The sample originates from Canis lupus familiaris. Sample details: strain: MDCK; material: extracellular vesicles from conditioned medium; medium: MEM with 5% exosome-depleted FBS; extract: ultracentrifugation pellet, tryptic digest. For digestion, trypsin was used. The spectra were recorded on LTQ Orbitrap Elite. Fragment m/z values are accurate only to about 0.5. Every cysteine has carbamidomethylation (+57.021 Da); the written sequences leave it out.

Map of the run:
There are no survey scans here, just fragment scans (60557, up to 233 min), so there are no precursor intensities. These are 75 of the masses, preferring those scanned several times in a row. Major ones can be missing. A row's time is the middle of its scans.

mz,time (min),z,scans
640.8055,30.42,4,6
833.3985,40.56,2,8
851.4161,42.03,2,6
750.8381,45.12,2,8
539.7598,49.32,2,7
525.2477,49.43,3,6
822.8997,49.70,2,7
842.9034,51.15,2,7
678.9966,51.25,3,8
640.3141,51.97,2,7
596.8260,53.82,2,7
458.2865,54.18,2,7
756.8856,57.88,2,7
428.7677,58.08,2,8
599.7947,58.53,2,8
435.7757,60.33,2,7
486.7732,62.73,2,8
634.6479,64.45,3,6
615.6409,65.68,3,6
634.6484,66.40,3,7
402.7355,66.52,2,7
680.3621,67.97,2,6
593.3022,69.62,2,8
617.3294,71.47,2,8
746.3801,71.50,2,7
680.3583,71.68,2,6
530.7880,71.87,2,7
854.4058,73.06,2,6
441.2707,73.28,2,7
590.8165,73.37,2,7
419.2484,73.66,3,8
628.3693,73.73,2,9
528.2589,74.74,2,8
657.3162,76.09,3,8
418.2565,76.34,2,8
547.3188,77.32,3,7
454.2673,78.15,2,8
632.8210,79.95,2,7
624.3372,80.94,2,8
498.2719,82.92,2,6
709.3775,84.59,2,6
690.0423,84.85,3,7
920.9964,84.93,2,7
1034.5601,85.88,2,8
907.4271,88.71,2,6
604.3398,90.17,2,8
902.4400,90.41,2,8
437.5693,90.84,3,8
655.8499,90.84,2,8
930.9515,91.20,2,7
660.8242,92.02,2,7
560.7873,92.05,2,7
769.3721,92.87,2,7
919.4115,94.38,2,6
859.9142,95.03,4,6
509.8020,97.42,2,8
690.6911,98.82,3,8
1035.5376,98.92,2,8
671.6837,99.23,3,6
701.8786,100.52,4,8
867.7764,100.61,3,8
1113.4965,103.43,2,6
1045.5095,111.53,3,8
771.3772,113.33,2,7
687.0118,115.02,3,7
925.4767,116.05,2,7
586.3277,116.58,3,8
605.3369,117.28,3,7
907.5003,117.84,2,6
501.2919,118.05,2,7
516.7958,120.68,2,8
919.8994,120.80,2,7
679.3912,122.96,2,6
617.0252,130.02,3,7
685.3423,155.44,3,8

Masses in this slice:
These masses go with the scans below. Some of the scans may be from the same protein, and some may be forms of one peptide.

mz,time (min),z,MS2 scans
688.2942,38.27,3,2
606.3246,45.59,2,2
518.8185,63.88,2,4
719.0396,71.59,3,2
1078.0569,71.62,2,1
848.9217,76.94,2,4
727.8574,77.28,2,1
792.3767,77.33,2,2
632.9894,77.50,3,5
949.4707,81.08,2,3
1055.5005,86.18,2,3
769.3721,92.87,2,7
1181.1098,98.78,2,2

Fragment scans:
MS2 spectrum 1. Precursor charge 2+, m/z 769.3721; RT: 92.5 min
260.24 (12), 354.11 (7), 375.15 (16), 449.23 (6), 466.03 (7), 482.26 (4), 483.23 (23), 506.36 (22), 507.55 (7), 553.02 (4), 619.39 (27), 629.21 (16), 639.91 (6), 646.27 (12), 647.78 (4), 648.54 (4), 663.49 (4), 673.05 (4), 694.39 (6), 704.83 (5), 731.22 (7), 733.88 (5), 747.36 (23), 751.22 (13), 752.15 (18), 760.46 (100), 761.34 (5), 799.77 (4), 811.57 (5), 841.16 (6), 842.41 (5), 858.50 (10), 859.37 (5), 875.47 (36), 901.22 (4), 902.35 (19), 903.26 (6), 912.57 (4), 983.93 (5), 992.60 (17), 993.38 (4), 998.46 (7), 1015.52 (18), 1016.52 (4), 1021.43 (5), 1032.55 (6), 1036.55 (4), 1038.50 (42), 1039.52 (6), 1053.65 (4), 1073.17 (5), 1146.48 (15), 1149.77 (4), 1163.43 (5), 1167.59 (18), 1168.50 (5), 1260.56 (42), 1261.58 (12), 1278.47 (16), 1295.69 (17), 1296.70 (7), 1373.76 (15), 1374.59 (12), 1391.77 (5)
Explained peaks: 260.24 = y2; 354.11 = b3-17; 375.15 = y3; 482.26 = b4-18; 483.23 = b4-17; 506.36 = y4; 507.55 = y4 isotope; 619.39 = y5; 646.27 = b5-17; 747.36 = y6; 760.46 = p-18^2+; 858.50 = y7-17; 859.37 = y7-17 isotope; 875.47 = y7; 902.35 = b7-17; 903.26 = b7-17 isotope; 1015.52 = b8-17; 1016.52 = b8-17 isotope; 1021.43 = y8-17; 1032.55 = b8; 1038.50 = y8; 1039.52 = y8 isotope; 1146.48 = b9-17; 1163.43 = b9; 1167.59 = y9; 1168.50 = y9 isotope; 1260.56 = b10-18; 1261.58 = b10-18 isotope; 1278.47 = b10; 1295.69 = y10; 1296.70 = y10 isotope; 1373.76 = b11-18
Best match: QNQEYQQLMDIK (99%)
From: Keratin, type I cytoskeletal 19 (KRT14, A0A8I3NXE8) (or a close relative)

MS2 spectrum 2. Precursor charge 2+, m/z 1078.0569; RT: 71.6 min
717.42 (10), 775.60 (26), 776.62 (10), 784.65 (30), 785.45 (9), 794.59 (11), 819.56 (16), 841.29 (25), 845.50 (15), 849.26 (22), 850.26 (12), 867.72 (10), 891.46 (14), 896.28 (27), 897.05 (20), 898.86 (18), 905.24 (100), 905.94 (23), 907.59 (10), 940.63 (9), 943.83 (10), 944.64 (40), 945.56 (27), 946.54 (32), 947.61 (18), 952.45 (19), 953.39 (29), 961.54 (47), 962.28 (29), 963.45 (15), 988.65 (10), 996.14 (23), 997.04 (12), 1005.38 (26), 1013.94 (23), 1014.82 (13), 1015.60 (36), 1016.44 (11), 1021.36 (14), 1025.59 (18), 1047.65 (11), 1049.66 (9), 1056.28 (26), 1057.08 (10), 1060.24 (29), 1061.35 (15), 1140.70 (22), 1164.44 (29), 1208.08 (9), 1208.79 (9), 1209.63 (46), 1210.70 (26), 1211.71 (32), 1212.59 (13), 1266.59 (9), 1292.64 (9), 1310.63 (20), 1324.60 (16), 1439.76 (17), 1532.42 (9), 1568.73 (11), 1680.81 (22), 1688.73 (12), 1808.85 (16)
Explained peaks: 784.65 = b14^2+; 845.50 = b7 or y7; 905.24 = b16^2+; 944.64 = b8; 945.56 = b8 isotope; 946.54 = y8; 947.61 = y8 isotope; 961.54 = b17^2+; 1015.60 = b9; 1016.44 = b9 isotope; 1140.70 = y10; 1209.63 = b11; 1210.70 = b11 isotope; 1211.71 = y11; 1212.59 = y11 isotope; 1310.63 = b12 or y12; 1439.76 = b13 or y13; 1680.81 = b15; 1808.85 = b16
Best match: TEELSREVAGHTEQLQISK (99%)
From: Keratin, type I cytoskeletal 19 (KRT14, A0A8I3NXE8) (or a close relative)

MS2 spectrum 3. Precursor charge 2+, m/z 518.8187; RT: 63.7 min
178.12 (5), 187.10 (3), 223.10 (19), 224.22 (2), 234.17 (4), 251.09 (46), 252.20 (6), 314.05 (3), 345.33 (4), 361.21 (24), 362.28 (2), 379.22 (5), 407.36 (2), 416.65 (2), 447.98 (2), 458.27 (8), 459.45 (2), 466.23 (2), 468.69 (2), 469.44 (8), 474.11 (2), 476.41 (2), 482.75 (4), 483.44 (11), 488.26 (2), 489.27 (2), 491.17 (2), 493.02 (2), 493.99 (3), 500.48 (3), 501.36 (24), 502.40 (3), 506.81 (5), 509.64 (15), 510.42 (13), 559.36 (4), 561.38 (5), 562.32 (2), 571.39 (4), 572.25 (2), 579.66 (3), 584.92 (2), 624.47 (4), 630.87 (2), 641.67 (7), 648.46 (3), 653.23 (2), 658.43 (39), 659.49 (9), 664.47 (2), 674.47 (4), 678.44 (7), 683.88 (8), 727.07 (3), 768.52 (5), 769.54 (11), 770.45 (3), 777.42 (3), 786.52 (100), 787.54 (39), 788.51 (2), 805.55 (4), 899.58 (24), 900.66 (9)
Explained peaks: 223.10 = a2; 251.09 = b2; 345.33 = y3; 361.21 = b3-18; 379.22 = b3; 458.27 = y4; 459.45 = y4 isotope; 466.23 = b4; 509.64 = p-18^2+; 561.38 = b5-18; 571.39 = y5; 658.43 = y6; 659.49 = y6 isotope; 664.47 = a6; 674.47 = b6-18; 768.52 = y7-18; 769.54 = y7-17; 770.45 = y7-17 isotope; 786.52 = y7; 787.54 = y7 isotope; 805.55 = b7; 899.58 = y8; 900.66 = y8 isotope
Best match: HLQSIILGR (99%)
From: ADP-ribosyl cyclase/cyclic ADP-ribose hydrolase (BST1, A0A8C0SEW5)

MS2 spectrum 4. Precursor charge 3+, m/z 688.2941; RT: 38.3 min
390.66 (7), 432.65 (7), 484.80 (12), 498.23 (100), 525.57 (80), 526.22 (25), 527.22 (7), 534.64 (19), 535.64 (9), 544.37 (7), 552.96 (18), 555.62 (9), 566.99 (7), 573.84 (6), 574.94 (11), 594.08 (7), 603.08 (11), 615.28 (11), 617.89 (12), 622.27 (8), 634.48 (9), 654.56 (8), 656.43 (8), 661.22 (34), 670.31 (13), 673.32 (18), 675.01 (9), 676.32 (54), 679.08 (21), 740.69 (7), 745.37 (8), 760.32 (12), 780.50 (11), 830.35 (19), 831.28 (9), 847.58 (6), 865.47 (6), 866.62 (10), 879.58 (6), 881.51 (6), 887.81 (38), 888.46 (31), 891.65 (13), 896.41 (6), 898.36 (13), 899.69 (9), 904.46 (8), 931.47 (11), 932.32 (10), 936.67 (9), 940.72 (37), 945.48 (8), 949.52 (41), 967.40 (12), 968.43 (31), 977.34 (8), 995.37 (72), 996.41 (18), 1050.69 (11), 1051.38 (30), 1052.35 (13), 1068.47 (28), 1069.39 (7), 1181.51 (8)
Explained peaks: 498.23 = y8^2+; 534.64 = b10^2+; 555.62 = y9^2+; 622.27 = b5-17; 847.58 = b15-18^2+; 865.47 = b8-17; 887.81 = y16^2+; 898.36 = y7; 949.52 = b17^2+; 977.34 = y8-18; 995.37 = y8; 996.41 = y8 isotope; 1068.47 = b10; 1069.39 = b10 isotope; 1181.51 = y10
Best match: QCPRPAGDADPCEKESVM(+15.99) (90%)
From: Amino acid transporter (SLC1A5, K7ZSN9)

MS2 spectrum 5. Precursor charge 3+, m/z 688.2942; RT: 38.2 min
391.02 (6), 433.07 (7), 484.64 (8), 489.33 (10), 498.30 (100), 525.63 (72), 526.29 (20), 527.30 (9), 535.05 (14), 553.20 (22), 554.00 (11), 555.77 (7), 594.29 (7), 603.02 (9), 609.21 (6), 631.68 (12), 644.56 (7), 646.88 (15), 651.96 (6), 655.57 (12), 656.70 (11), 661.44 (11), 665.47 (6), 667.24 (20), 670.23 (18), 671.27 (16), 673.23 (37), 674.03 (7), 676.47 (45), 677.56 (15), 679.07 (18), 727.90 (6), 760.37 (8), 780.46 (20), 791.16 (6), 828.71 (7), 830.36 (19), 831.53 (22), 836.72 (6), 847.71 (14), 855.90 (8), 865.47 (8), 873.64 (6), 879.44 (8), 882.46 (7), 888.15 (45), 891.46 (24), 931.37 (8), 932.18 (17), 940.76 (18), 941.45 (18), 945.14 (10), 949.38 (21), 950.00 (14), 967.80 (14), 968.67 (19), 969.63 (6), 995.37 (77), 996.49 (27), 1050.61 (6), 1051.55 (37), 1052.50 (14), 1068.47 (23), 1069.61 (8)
Same precursor as scan 4 and at about the same time. Shared peaks include that scan's b10, b10^2+, b17^2+, y8, y8^2+, y9^2+ and y16^2+.
Explained peaks: 498.30 = y8^2+; 525.63 = b10-18^2+; 535.05 = b10^2+; 555.77 = y9^2+; 609.21 = y5; 727.90 = b13^2+; 882.46 = b8; 888.15 = y16^2+; 949.38 = b17^2+; 967.80 = y17^2+; 995.37 = y8; 996.49 = y8 isotope; 1068.47 = b10; 1069.61 = b10 isotope
Best match: QCPRPAGDADPCEKESVM(+15.99) (99%)
From: Amino acid transporter (SLC1A5, K7ZSN9)

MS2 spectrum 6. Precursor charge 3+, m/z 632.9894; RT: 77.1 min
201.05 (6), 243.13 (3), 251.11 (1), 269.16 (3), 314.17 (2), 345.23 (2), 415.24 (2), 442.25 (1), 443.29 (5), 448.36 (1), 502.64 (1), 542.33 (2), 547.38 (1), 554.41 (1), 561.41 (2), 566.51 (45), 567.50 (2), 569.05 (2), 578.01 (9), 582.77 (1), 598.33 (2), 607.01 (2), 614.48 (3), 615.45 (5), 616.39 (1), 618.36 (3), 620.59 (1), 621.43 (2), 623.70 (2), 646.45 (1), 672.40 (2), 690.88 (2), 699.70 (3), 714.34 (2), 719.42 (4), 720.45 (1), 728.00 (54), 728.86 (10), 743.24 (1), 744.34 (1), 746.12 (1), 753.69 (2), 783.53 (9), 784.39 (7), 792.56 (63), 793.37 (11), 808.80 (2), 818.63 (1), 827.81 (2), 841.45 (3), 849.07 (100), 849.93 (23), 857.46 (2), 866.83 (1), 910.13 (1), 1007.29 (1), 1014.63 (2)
Explained peaks: 201.05 = b2; 314.17 = b3; 345.23 = y3; 443.29 = b4; 566.51 = y15^3+; 578.01 = y10^2+; 699.70 = y12^2+; 728.00 = y13^2+; 783.53 = y7; 792.56 = y14^2+; 849.07 = y15^2+
Best match: SLLEGQDAHYNNLPTPK (99%)
From: Keratin, type I cytoskeletal 19 (KRT14, A0A8I3NXE8) (or a close relative)

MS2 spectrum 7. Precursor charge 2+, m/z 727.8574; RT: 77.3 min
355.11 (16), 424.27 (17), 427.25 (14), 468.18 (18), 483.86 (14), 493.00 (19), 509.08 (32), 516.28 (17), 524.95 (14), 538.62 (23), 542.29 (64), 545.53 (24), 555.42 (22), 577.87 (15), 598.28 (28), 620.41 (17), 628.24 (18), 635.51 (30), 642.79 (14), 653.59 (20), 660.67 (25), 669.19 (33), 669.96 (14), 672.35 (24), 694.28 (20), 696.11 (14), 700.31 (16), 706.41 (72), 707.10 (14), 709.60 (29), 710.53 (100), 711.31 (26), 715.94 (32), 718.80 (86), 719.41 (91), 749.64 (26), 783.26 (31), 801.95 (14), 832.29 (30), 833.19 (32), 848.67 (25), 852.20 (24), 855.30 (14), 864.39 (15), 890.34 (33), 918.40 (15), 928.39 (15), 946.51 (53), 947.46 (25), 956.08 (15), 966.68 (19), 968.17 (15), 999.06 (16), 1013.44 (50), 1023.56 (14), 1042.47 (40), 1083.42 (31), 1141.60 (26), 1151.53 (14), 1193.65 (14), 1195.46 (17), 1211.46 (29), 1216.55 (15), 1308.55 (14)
Explained peaks: 355.11 = b4-17; 509.08 = b5; 542.29 = y9^2+; 555.42 = y5; 577.87 = y10^2+; 635.51 = y11^2+; 669.19 = y6; 672.35 = b6; 718.80 = p-18^2+; 783.26 = y7; 928.39 = y8-18; 946.51 = y8; 947.46 = y8 isotope; 1013.44 = b9; 1083.42 = y9; 1211.46 = b11; 1308.55 = b12
Best match: GQDAHYNNLPTPK (99%)
From: Keratin, type I cytoskeletal 19 (KRT14, A0A8I3NXE8) (or a close relative)

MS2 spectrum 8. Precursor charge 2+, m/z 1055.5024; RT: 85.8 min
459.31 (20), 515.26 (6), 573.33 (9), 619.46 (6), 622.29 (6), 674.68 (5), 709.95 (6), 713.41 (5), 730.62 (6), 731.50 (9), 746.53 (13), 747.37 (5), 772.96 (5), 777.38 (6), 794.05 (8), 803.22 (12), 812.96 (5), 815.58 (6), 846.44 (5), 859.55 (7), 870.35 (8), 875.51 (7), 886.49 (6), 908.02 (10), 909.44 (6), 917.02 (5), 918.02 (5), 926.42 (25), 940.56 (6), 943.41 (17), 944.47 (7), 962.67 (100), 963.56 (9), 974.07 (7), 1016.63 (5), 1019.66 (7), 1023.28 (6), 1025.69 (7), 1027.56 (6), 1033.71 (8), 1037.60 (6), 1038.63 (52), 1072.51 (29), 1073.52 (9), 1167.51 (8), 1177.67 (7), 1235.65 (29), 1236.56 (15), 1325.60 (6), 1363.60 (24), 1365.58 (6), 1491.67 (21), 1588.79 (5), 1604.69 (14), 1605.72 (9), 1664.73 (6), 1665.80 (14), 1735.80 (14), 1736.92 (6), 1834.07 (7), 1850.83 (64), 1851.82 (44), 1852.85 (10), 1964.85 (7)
Relative to scan 1, this peptide measures about 572.26 Da heavier. Shared peaks include scan 1's y5, y7, y8 and y9. Moved by the same mass: scan 1's b8 to 1604.69 (b13 here), b9 to 1735.80 (b14 here), b10 to 1850.83 (b15 here).
Explained peaks: 573.33 = b5; 619.46 = y5; 746.53 = b12^2+; 803.22 = b13^2+; 815.58 = b7; 875.51 = y7; 926.42 = b8-17; 943.41 = b8; 944.47 = b8 isotope; 962.67 = y15^2+; 1038.63 = y8; 1072.51 = b9; 1073.52 = b9 isotope; 1167.51 = y9; 1235.65 = b10; 1236.56 = b10 isotope; 1363.60 = b11; 1491.67 = b12; 1604.69 = b13; 1605.72 = b13 isotope; 1735.80 = b14; 1736.92 = b14 isotope; 1850.83 = b15; 1851.82 = b15 isotope
Best match: ADTERQNQEYQQLMDIK (99%)
From: Keratin, type I cytoskeletal 19 (KRT14, A0A8I3NXE8) (or a close relative)

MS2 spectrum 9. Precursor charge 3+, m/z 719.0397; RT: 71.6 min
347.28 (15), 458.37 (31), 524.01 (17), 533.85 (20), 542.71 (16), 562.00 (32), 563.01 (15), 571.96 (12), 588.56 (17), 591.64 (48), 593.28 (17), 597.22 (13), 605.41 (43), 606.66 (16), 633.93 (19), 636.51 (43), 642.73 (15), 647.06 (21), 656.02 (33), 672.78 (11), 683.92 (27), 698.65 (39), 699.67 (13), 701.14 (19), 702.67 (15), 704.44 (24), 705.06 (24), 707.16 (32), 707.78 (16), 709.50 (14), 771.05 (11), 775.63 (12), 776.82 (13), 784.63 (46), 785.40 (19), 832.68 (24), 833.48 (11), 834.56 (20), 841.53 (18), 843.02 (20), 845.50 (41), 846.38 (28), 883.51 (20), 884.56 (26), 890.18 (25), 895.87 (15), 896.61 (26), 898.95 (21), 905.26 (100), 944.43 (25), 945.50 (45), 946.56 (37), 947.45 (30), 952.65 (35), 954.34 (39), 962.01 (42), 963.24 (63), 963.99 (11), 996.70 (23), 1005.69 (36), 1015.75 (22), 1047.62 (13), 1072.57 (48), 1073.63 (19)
The same neutral mass as scan 2, at another charge and at about the same time. Recurring here: that scan's b8, b14^2+ and b16^2+.
Explained peaks: 347.28 = y3; 542.71 = y9^2+; 562.00 = y15^3+ or y10-18^2+; 588.56 = y5; 605.41 = b11^2+; 606.66 = y11^2+; 647.06 = b12-18^2+ or y12-18^2+; 656.02 = y12^2+ or b12^2+; 784.63 = b14^2+; 845.50 = y7 or b7; 905.26 = b16^2+; 944.43 = b8; 963.24 = y17^2+; 1072.57 = b10; 1073.63 = b10 isotope
Best match: TEELSREVAGHTEQLQISK (99%)
From: Keratin, type I cytoskeletal 19 (KRT14, A0A8I3NXE8) (or a close relative)

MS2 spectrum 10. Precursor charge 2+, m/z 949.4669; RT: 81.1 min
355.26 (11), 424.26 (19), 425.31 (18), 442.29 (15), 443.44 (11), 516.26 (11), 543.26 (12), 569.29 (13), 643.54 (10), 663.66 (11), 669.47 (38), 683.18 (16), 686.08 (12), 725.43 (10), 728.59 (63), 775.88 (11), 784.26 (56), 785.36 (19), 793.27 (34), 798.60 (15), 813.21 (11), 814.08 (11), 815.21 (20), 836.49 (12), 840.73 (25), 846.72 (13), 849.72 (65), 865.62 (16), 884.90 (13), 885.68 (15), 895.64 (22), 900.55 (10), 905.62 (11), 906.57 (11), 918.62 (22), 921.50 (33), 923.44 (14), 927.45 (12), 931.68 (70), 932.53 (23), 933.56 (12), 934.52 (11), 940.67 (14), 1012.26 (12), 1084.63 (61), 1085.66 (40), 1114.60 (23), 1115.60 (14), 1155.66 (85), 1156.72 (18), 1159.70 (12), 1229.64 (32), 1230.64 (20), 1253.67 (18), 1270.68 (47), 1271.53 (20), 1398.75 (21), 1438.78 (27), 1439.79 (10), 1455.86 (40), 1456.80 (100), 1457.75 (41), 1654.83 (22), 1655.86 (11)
Compared with scan 7, this peptide measures about 443.22 Da heavier. Recurring here: scan 7's y6. Moved by the same mass: scan 7's b9 to 1456.80 (b13 here), b11 to 1654.83 (b15 here).
Explained peaks: 424.26 = y4-18; 442.29 = y4; 669.47 = y6; 725.43 = b7-18; 728.59 = y13^2+; 793.27 = y14^2+; 849.72 = y15^2+; 940.67 = p-18^2+; 1084.63 = y9; 1085.66 = y9 isotope; 1114.60 = b10; 1115.60 = b10 isotope; 1155.66 = y10; 1156.72 = y10 isotope; 1229.64 = b11; 1230.64 = b11 isotope; 1253.67 = y11-17; 1270.68 = y11; 1271.53 = y11 isotope; 1398.75 = y12; 1438.78 = b13-18 or y13-17; 1455.86 = y13; 1456.80 = b13; 1457.75 = b13 isotope; 1654.83 = b15; 1655.86 = b15 isotope
Best match: SLLEGQDAHYN(+0.98)NLPTPK (90%)
From: Keratin, type I cytoskeletal 19 (KRT14, A0A8I3NXE8) (or a close relative)

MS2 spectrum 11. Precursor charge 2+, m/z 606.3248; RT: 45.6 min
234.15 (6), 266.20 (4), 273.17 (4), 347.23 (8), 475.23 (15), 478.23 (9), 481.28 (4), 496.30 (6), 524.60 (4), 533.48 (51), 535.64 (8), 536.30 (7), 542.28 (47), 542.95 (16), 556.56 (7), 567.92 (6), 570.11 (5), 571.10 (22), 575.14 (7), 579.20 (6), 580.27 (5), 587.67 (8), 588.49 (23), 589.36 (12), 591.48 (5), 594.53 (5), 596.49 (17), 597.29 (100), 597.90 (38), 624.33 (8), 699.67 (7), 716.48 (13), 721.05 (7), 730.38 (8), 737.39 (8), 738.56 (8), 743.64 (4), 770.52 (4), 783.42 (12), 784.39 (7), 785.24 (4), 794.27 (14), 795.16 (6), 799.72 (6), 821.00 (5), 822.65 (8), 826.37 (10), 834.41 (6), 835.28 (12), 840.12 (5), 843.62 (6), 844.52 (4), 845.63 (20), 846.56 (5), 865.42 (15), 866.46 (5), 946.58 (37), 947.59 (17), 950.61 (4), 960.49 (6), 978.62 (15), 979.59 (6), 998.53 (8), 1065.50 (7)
Relative to scan 9, the neutral mass is about 943.46 Da lighter. Recurring here: scan 9's y3, y5 and y9^2+.
Explained peaks: 234.15 = y2; 266.20 = b3; 347.23 = y3; 475.23 = y4; 478.23 = b5-18; 496.30 = b5; 533.48 = b10^2+ or y9-18^2+; 542.28 = y9^2+; 571.10 = y10^2+; 588.49 = y5; 589.36 = y5 isotope; 597.29 = p-18^2+; 624.33 = b6; 716.48 = y6; 737.39 = b7; 845.63 = y7; 846.56 = y7 isotope; 865.42 = b8; 866.46 = b8 isotope; 946.58 = y8; 947.59 = y8 isotope; 960.49 = b9-18; 978.62 = b9; 979.59 = b9 isotope
Best match: AGHTEQLQISK (99%)
From: Keratin, type I cytoskeletal 19 (KRT14, A0A8I3NXE8) (or a close relative)

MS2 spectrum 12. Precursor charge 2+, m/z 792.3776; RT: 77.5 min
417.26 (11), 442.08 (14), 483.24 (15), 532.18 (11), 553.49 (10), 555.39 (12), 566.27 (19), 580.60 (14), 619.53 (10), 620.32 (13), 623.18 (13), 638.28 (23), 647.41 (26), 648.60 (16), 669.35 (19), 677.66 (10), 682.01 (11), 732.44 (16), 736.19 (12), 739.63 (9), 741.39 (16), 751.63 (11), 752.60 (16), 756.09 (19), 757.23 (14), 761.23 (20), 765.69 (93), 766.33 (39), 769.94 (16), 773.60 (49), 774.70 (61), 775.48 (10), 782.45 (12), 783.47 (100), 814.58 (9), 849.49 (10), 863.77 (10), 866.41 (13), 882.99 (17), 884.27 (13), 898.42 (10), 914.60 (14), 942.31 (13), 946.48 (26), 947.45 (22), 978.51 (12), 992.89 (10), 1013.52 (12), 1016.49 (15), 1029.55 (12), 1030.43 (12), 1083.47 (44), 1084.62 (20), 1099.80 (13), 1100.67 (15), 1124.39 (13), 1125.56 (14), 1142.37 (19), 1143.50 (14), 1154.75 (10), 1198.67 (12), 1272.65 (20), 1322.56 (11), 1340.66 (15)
Relative to scan 7, the neutral mass is about 129.04 Da heavier. The peaks in common include that scan's y5, y6, y8 and y9. Shifted by that mass: scan 7's b5 to 638.28 (b6 here), b9 to 1142.37 (b10 here), b11 to 1340.66 (b12 here).
Explained peaks: 442.08 = y4; 483.24 = b5-18; 555.39 = y5; 620.32 = b6-18 or b11^2+; 638.28 = b6; 669.35 = y6; 766.33 = y7-17; 946.48 = y8; 1029.55 = b9; 1083.47 = y9; 1084.62 = y9 isotope; 1124.39 = b10-18; 1142.37 = b10; 1143.50 = b10 isotope; 1154.75 = y10; 1322.56 = b12-18; 1340.66 = b12
Best match: EGQDAHYNNLPTPK (99%)
From: Keratin, type I cytoskeletal 19 (KRT14, A0A8I3NXE8) (or a close relative)

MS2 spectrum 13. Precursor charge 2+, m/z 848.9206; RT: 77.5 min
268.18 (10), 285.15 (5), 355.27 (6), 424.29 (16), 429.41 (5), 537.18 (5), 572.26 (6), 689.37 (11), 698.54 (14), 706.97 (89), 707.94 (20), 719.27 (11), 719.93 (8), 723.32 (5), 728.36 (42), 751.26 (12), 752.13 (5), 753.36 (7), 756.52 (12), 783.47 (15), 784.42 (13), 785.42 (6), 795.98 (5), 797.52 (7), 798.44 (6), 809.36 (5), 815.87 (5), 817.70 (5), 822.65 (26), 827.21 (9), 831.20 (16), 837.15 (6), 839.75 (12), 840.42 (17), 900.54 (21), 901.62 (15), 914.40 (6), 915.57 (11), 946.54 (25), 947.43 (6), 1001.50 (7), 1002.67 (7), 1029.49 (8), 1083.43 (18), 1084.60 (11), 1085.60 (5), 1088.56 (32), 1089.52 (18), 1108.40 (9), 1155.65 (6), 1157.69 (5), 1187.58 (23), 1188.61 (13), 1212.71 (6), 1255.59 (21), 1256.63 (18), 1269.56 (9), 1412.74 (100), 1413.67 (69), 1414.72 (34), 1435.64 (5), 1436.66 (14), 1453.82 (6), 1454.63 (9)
Against scan 12, the neutral mass is about 113.09 Da heavier. The peaks in common include scan 12's y8 and y9. Moved by the same mass: that scan's b6 to 751.26 (b7 here), b10 to 1255.59 (b11 here), b12 to 1453.82 (b13 here).
Explained peaks: 424.29 = y4-18; 723.32 = a7; 751.26 = b7; 752.13 = b7 isotope; 783.47 = y7; 839.75 = p-18^2+; 914.40 = b8; 946.54 = y8; 947.43 = y8 isotope; 1083.43 = y9; 1084.60 = y9 isotope; 1255.59 = b11; 1256.63 = b11 isotope; 1269.56 = y11; 1435.64 = b13-18; 1436.66 = b13-17 or y13-18; 1453.82 = b13; 1454.63 = y13
Best match: LEGQDAHYNNLPTPK (99%)
From: Keratin, type I cytoskeletal 19 (KRT14, A0A8I3NXE8) (or a close relative)

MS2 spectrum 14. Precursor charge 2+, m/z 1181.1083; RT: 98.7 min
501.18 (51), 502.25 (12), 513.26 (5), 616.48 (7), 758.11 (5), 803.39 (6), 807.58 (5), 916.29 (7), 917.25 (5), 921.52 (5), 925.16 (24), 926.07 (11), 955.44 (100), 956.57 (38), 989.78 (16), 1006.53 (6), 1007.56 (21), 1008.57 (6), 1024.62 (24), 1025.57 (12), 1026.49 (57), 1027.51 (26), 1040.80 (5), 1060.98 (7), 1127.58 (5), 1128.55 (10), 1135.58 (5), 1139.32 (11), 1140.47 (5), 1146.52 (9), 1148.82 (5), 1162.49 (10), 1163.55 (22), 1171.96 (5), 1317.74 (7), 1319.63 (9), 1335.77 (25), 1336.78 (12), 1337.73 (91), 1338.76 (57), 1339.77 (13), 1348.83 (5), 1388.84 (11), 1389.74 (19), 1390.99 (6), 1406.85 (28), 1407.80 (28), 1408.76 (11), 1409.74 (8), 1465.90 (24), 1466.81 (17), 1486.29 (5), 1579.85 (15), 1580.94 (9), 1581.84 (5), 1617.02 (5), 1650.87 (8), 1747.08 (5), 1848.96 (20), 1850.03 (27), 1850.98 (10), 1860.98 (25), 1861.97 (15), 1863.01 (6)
Explained peaks: 501.18 = y5; 502.25 = y5 isotope; 513.26 = b6; 616.48 = y6; 925.16 = y19^2+; 955.44 = y9; 956.57 = y9 isotope; 989.78 = y20^2+; 1006.53 = b12-18; 1007.56 = b12-17; 1024.62 = b12; 1025.57 = b12 isotope; 1026.49 = y10; 1027.51 = y10 isotope; 1317.74 = b15-18; 1335.77 = b15; 1336.78 = b15 isotope; 1337.73 = y13; 1338.76 = y13 isotope; 1388.84 = b16-18; 1389.74 = b16-17; 1406.85 = b16; 1407.80 = b16 isotope; 1465.90 = y15; 1466.81 = y15 isotope; 1579.85 = y16; 1580.94 = y16 isotope; 1617.02 = b18; 1650.87 = y17; 1848.96 = y19; 1850.03 = y19 isotope; 1860.98 = b20; 1861.97 = b20 isotope
Best match: GLAAAEPTANGAPTLAPLEDPGATR (99%)
From: Amino acid transporter (SLC1A5, K7ZSN9)

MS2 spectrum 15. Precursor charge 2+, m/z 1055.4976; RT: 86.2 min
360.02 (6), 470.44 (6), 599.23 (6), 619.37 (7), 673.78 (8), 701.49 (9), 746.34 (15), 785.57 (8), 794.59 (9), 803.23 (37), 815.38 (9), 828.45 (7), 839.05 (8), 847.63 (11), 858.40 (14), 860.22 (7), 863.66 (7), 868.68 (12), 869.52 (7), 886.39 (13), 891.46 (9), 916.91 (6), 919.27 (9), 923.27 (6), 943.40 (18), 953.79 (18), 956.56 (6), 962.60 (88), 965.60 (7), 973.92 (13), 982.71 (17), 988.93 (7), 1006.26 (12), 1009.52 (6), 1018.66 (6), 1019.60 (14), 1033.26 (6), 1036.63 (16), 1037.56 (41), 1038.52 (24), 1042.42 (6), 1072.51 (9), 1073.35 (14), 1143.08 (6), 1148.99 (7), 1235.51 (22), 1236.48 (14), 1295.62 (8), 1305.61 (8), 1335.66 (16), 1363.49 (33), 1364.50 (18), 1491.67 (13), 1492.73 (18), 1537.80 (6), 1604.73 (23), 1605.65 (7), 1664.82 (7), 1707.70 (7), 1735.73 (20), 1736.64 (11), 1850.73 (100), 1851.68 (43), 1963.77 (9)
Same precursor as scan 8 and at about the same time. The peaks in common include scan 8's b12^2+, b13, b13^2+, b14, b15, y5, y8 and y15^2+.
Explained peaks: 619.37 = y5; 701.49 = b6; 746.34 = b12^2+; 803.23 = b13^2+; 815.38 = b7; 847.63 = y13^2+; 858.40 = y7-17; 943.40 = b8; 962.60 = y15^2+; 982.71 = b16^2+; 1038.52 = y8; 1072.51 = b9; 1235.51 = b10; 1236.48 = b10 isotope; 1295.62 = y10; 1363.49 = b11; 1364.50 = b11 isotope; 1491.67 = b12; 1537.80 = y12; 1604.73 = b13; 1605.65 = b13 isotope; 1707.70 = a14; 1735.73 = b14; 1736.64 = b14 isotope; 1850.73 = b15; 1851.68 = b15 isotope; 1963.77 = b16
Best match: ADTERQNQEYQQLMDIK (99%)
From: Keratin, type I cytoskeletal 19 (KRT14, A0A8I3NXE8) (or a close relative)

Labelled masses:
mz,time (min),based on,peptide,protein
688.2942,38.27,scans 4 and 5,QCPRPAGDADPCEKESVM(+15.99),SLC1A5
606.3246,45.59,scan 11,AGHTEQLQISK,KRT14 (or a close relative)
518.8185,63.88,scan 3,HLQSIILGR,BST1
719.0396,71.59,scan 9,TEELSREVAGHTEQLQISK,KRT14 (or a close relative)
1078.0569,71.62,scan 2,TEELSREVAGHTEQLQISK,KRT14 (or a close relative)
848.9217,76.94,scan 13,LEGQDAHYNNLPTPK,KRT14 (or a close relative)
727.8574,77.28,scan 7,GQDAHYNNLPTPK,KRT14 (or a close relative)
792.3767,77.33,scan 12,EGQDAHYNNLPTPK,KRT14 (or a close relative)
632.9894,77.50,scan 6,SLLEGQDAHYNNLPTPK,KRT14 (or a close relative)
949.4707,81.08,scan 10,SLLEGQDAHYN(+0.98)NLPTPK,KRT14 (or a close relative)
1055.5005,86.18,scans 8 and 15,ADTERQNQEYQQLMDIK,KRT14 (or a close relative)
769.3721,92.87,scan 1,QNQEYQQLMDIK,KRT14 (or a close relative)
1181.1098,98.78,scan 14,GLAAAEPTANGAPTLAPLEDPGATR,SLC1A5

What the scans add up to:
- Scans 1, 2, 6, 7, 8, 9, 10, 11, 12, 13 and 15: 8 peptides of Keratin, type I cytoskeletal 19 (KRT14, A0A8I3NXE8). These scans cover residues 369-387, 448-464 and 476-492 of its 494 residues.
- Scans 4, 5 and 14: 2 peptides of Amino acid transporter (SLC1A5, K7ZSN9). These scans cover residues 12-36 and 527-544 of its 544 residues.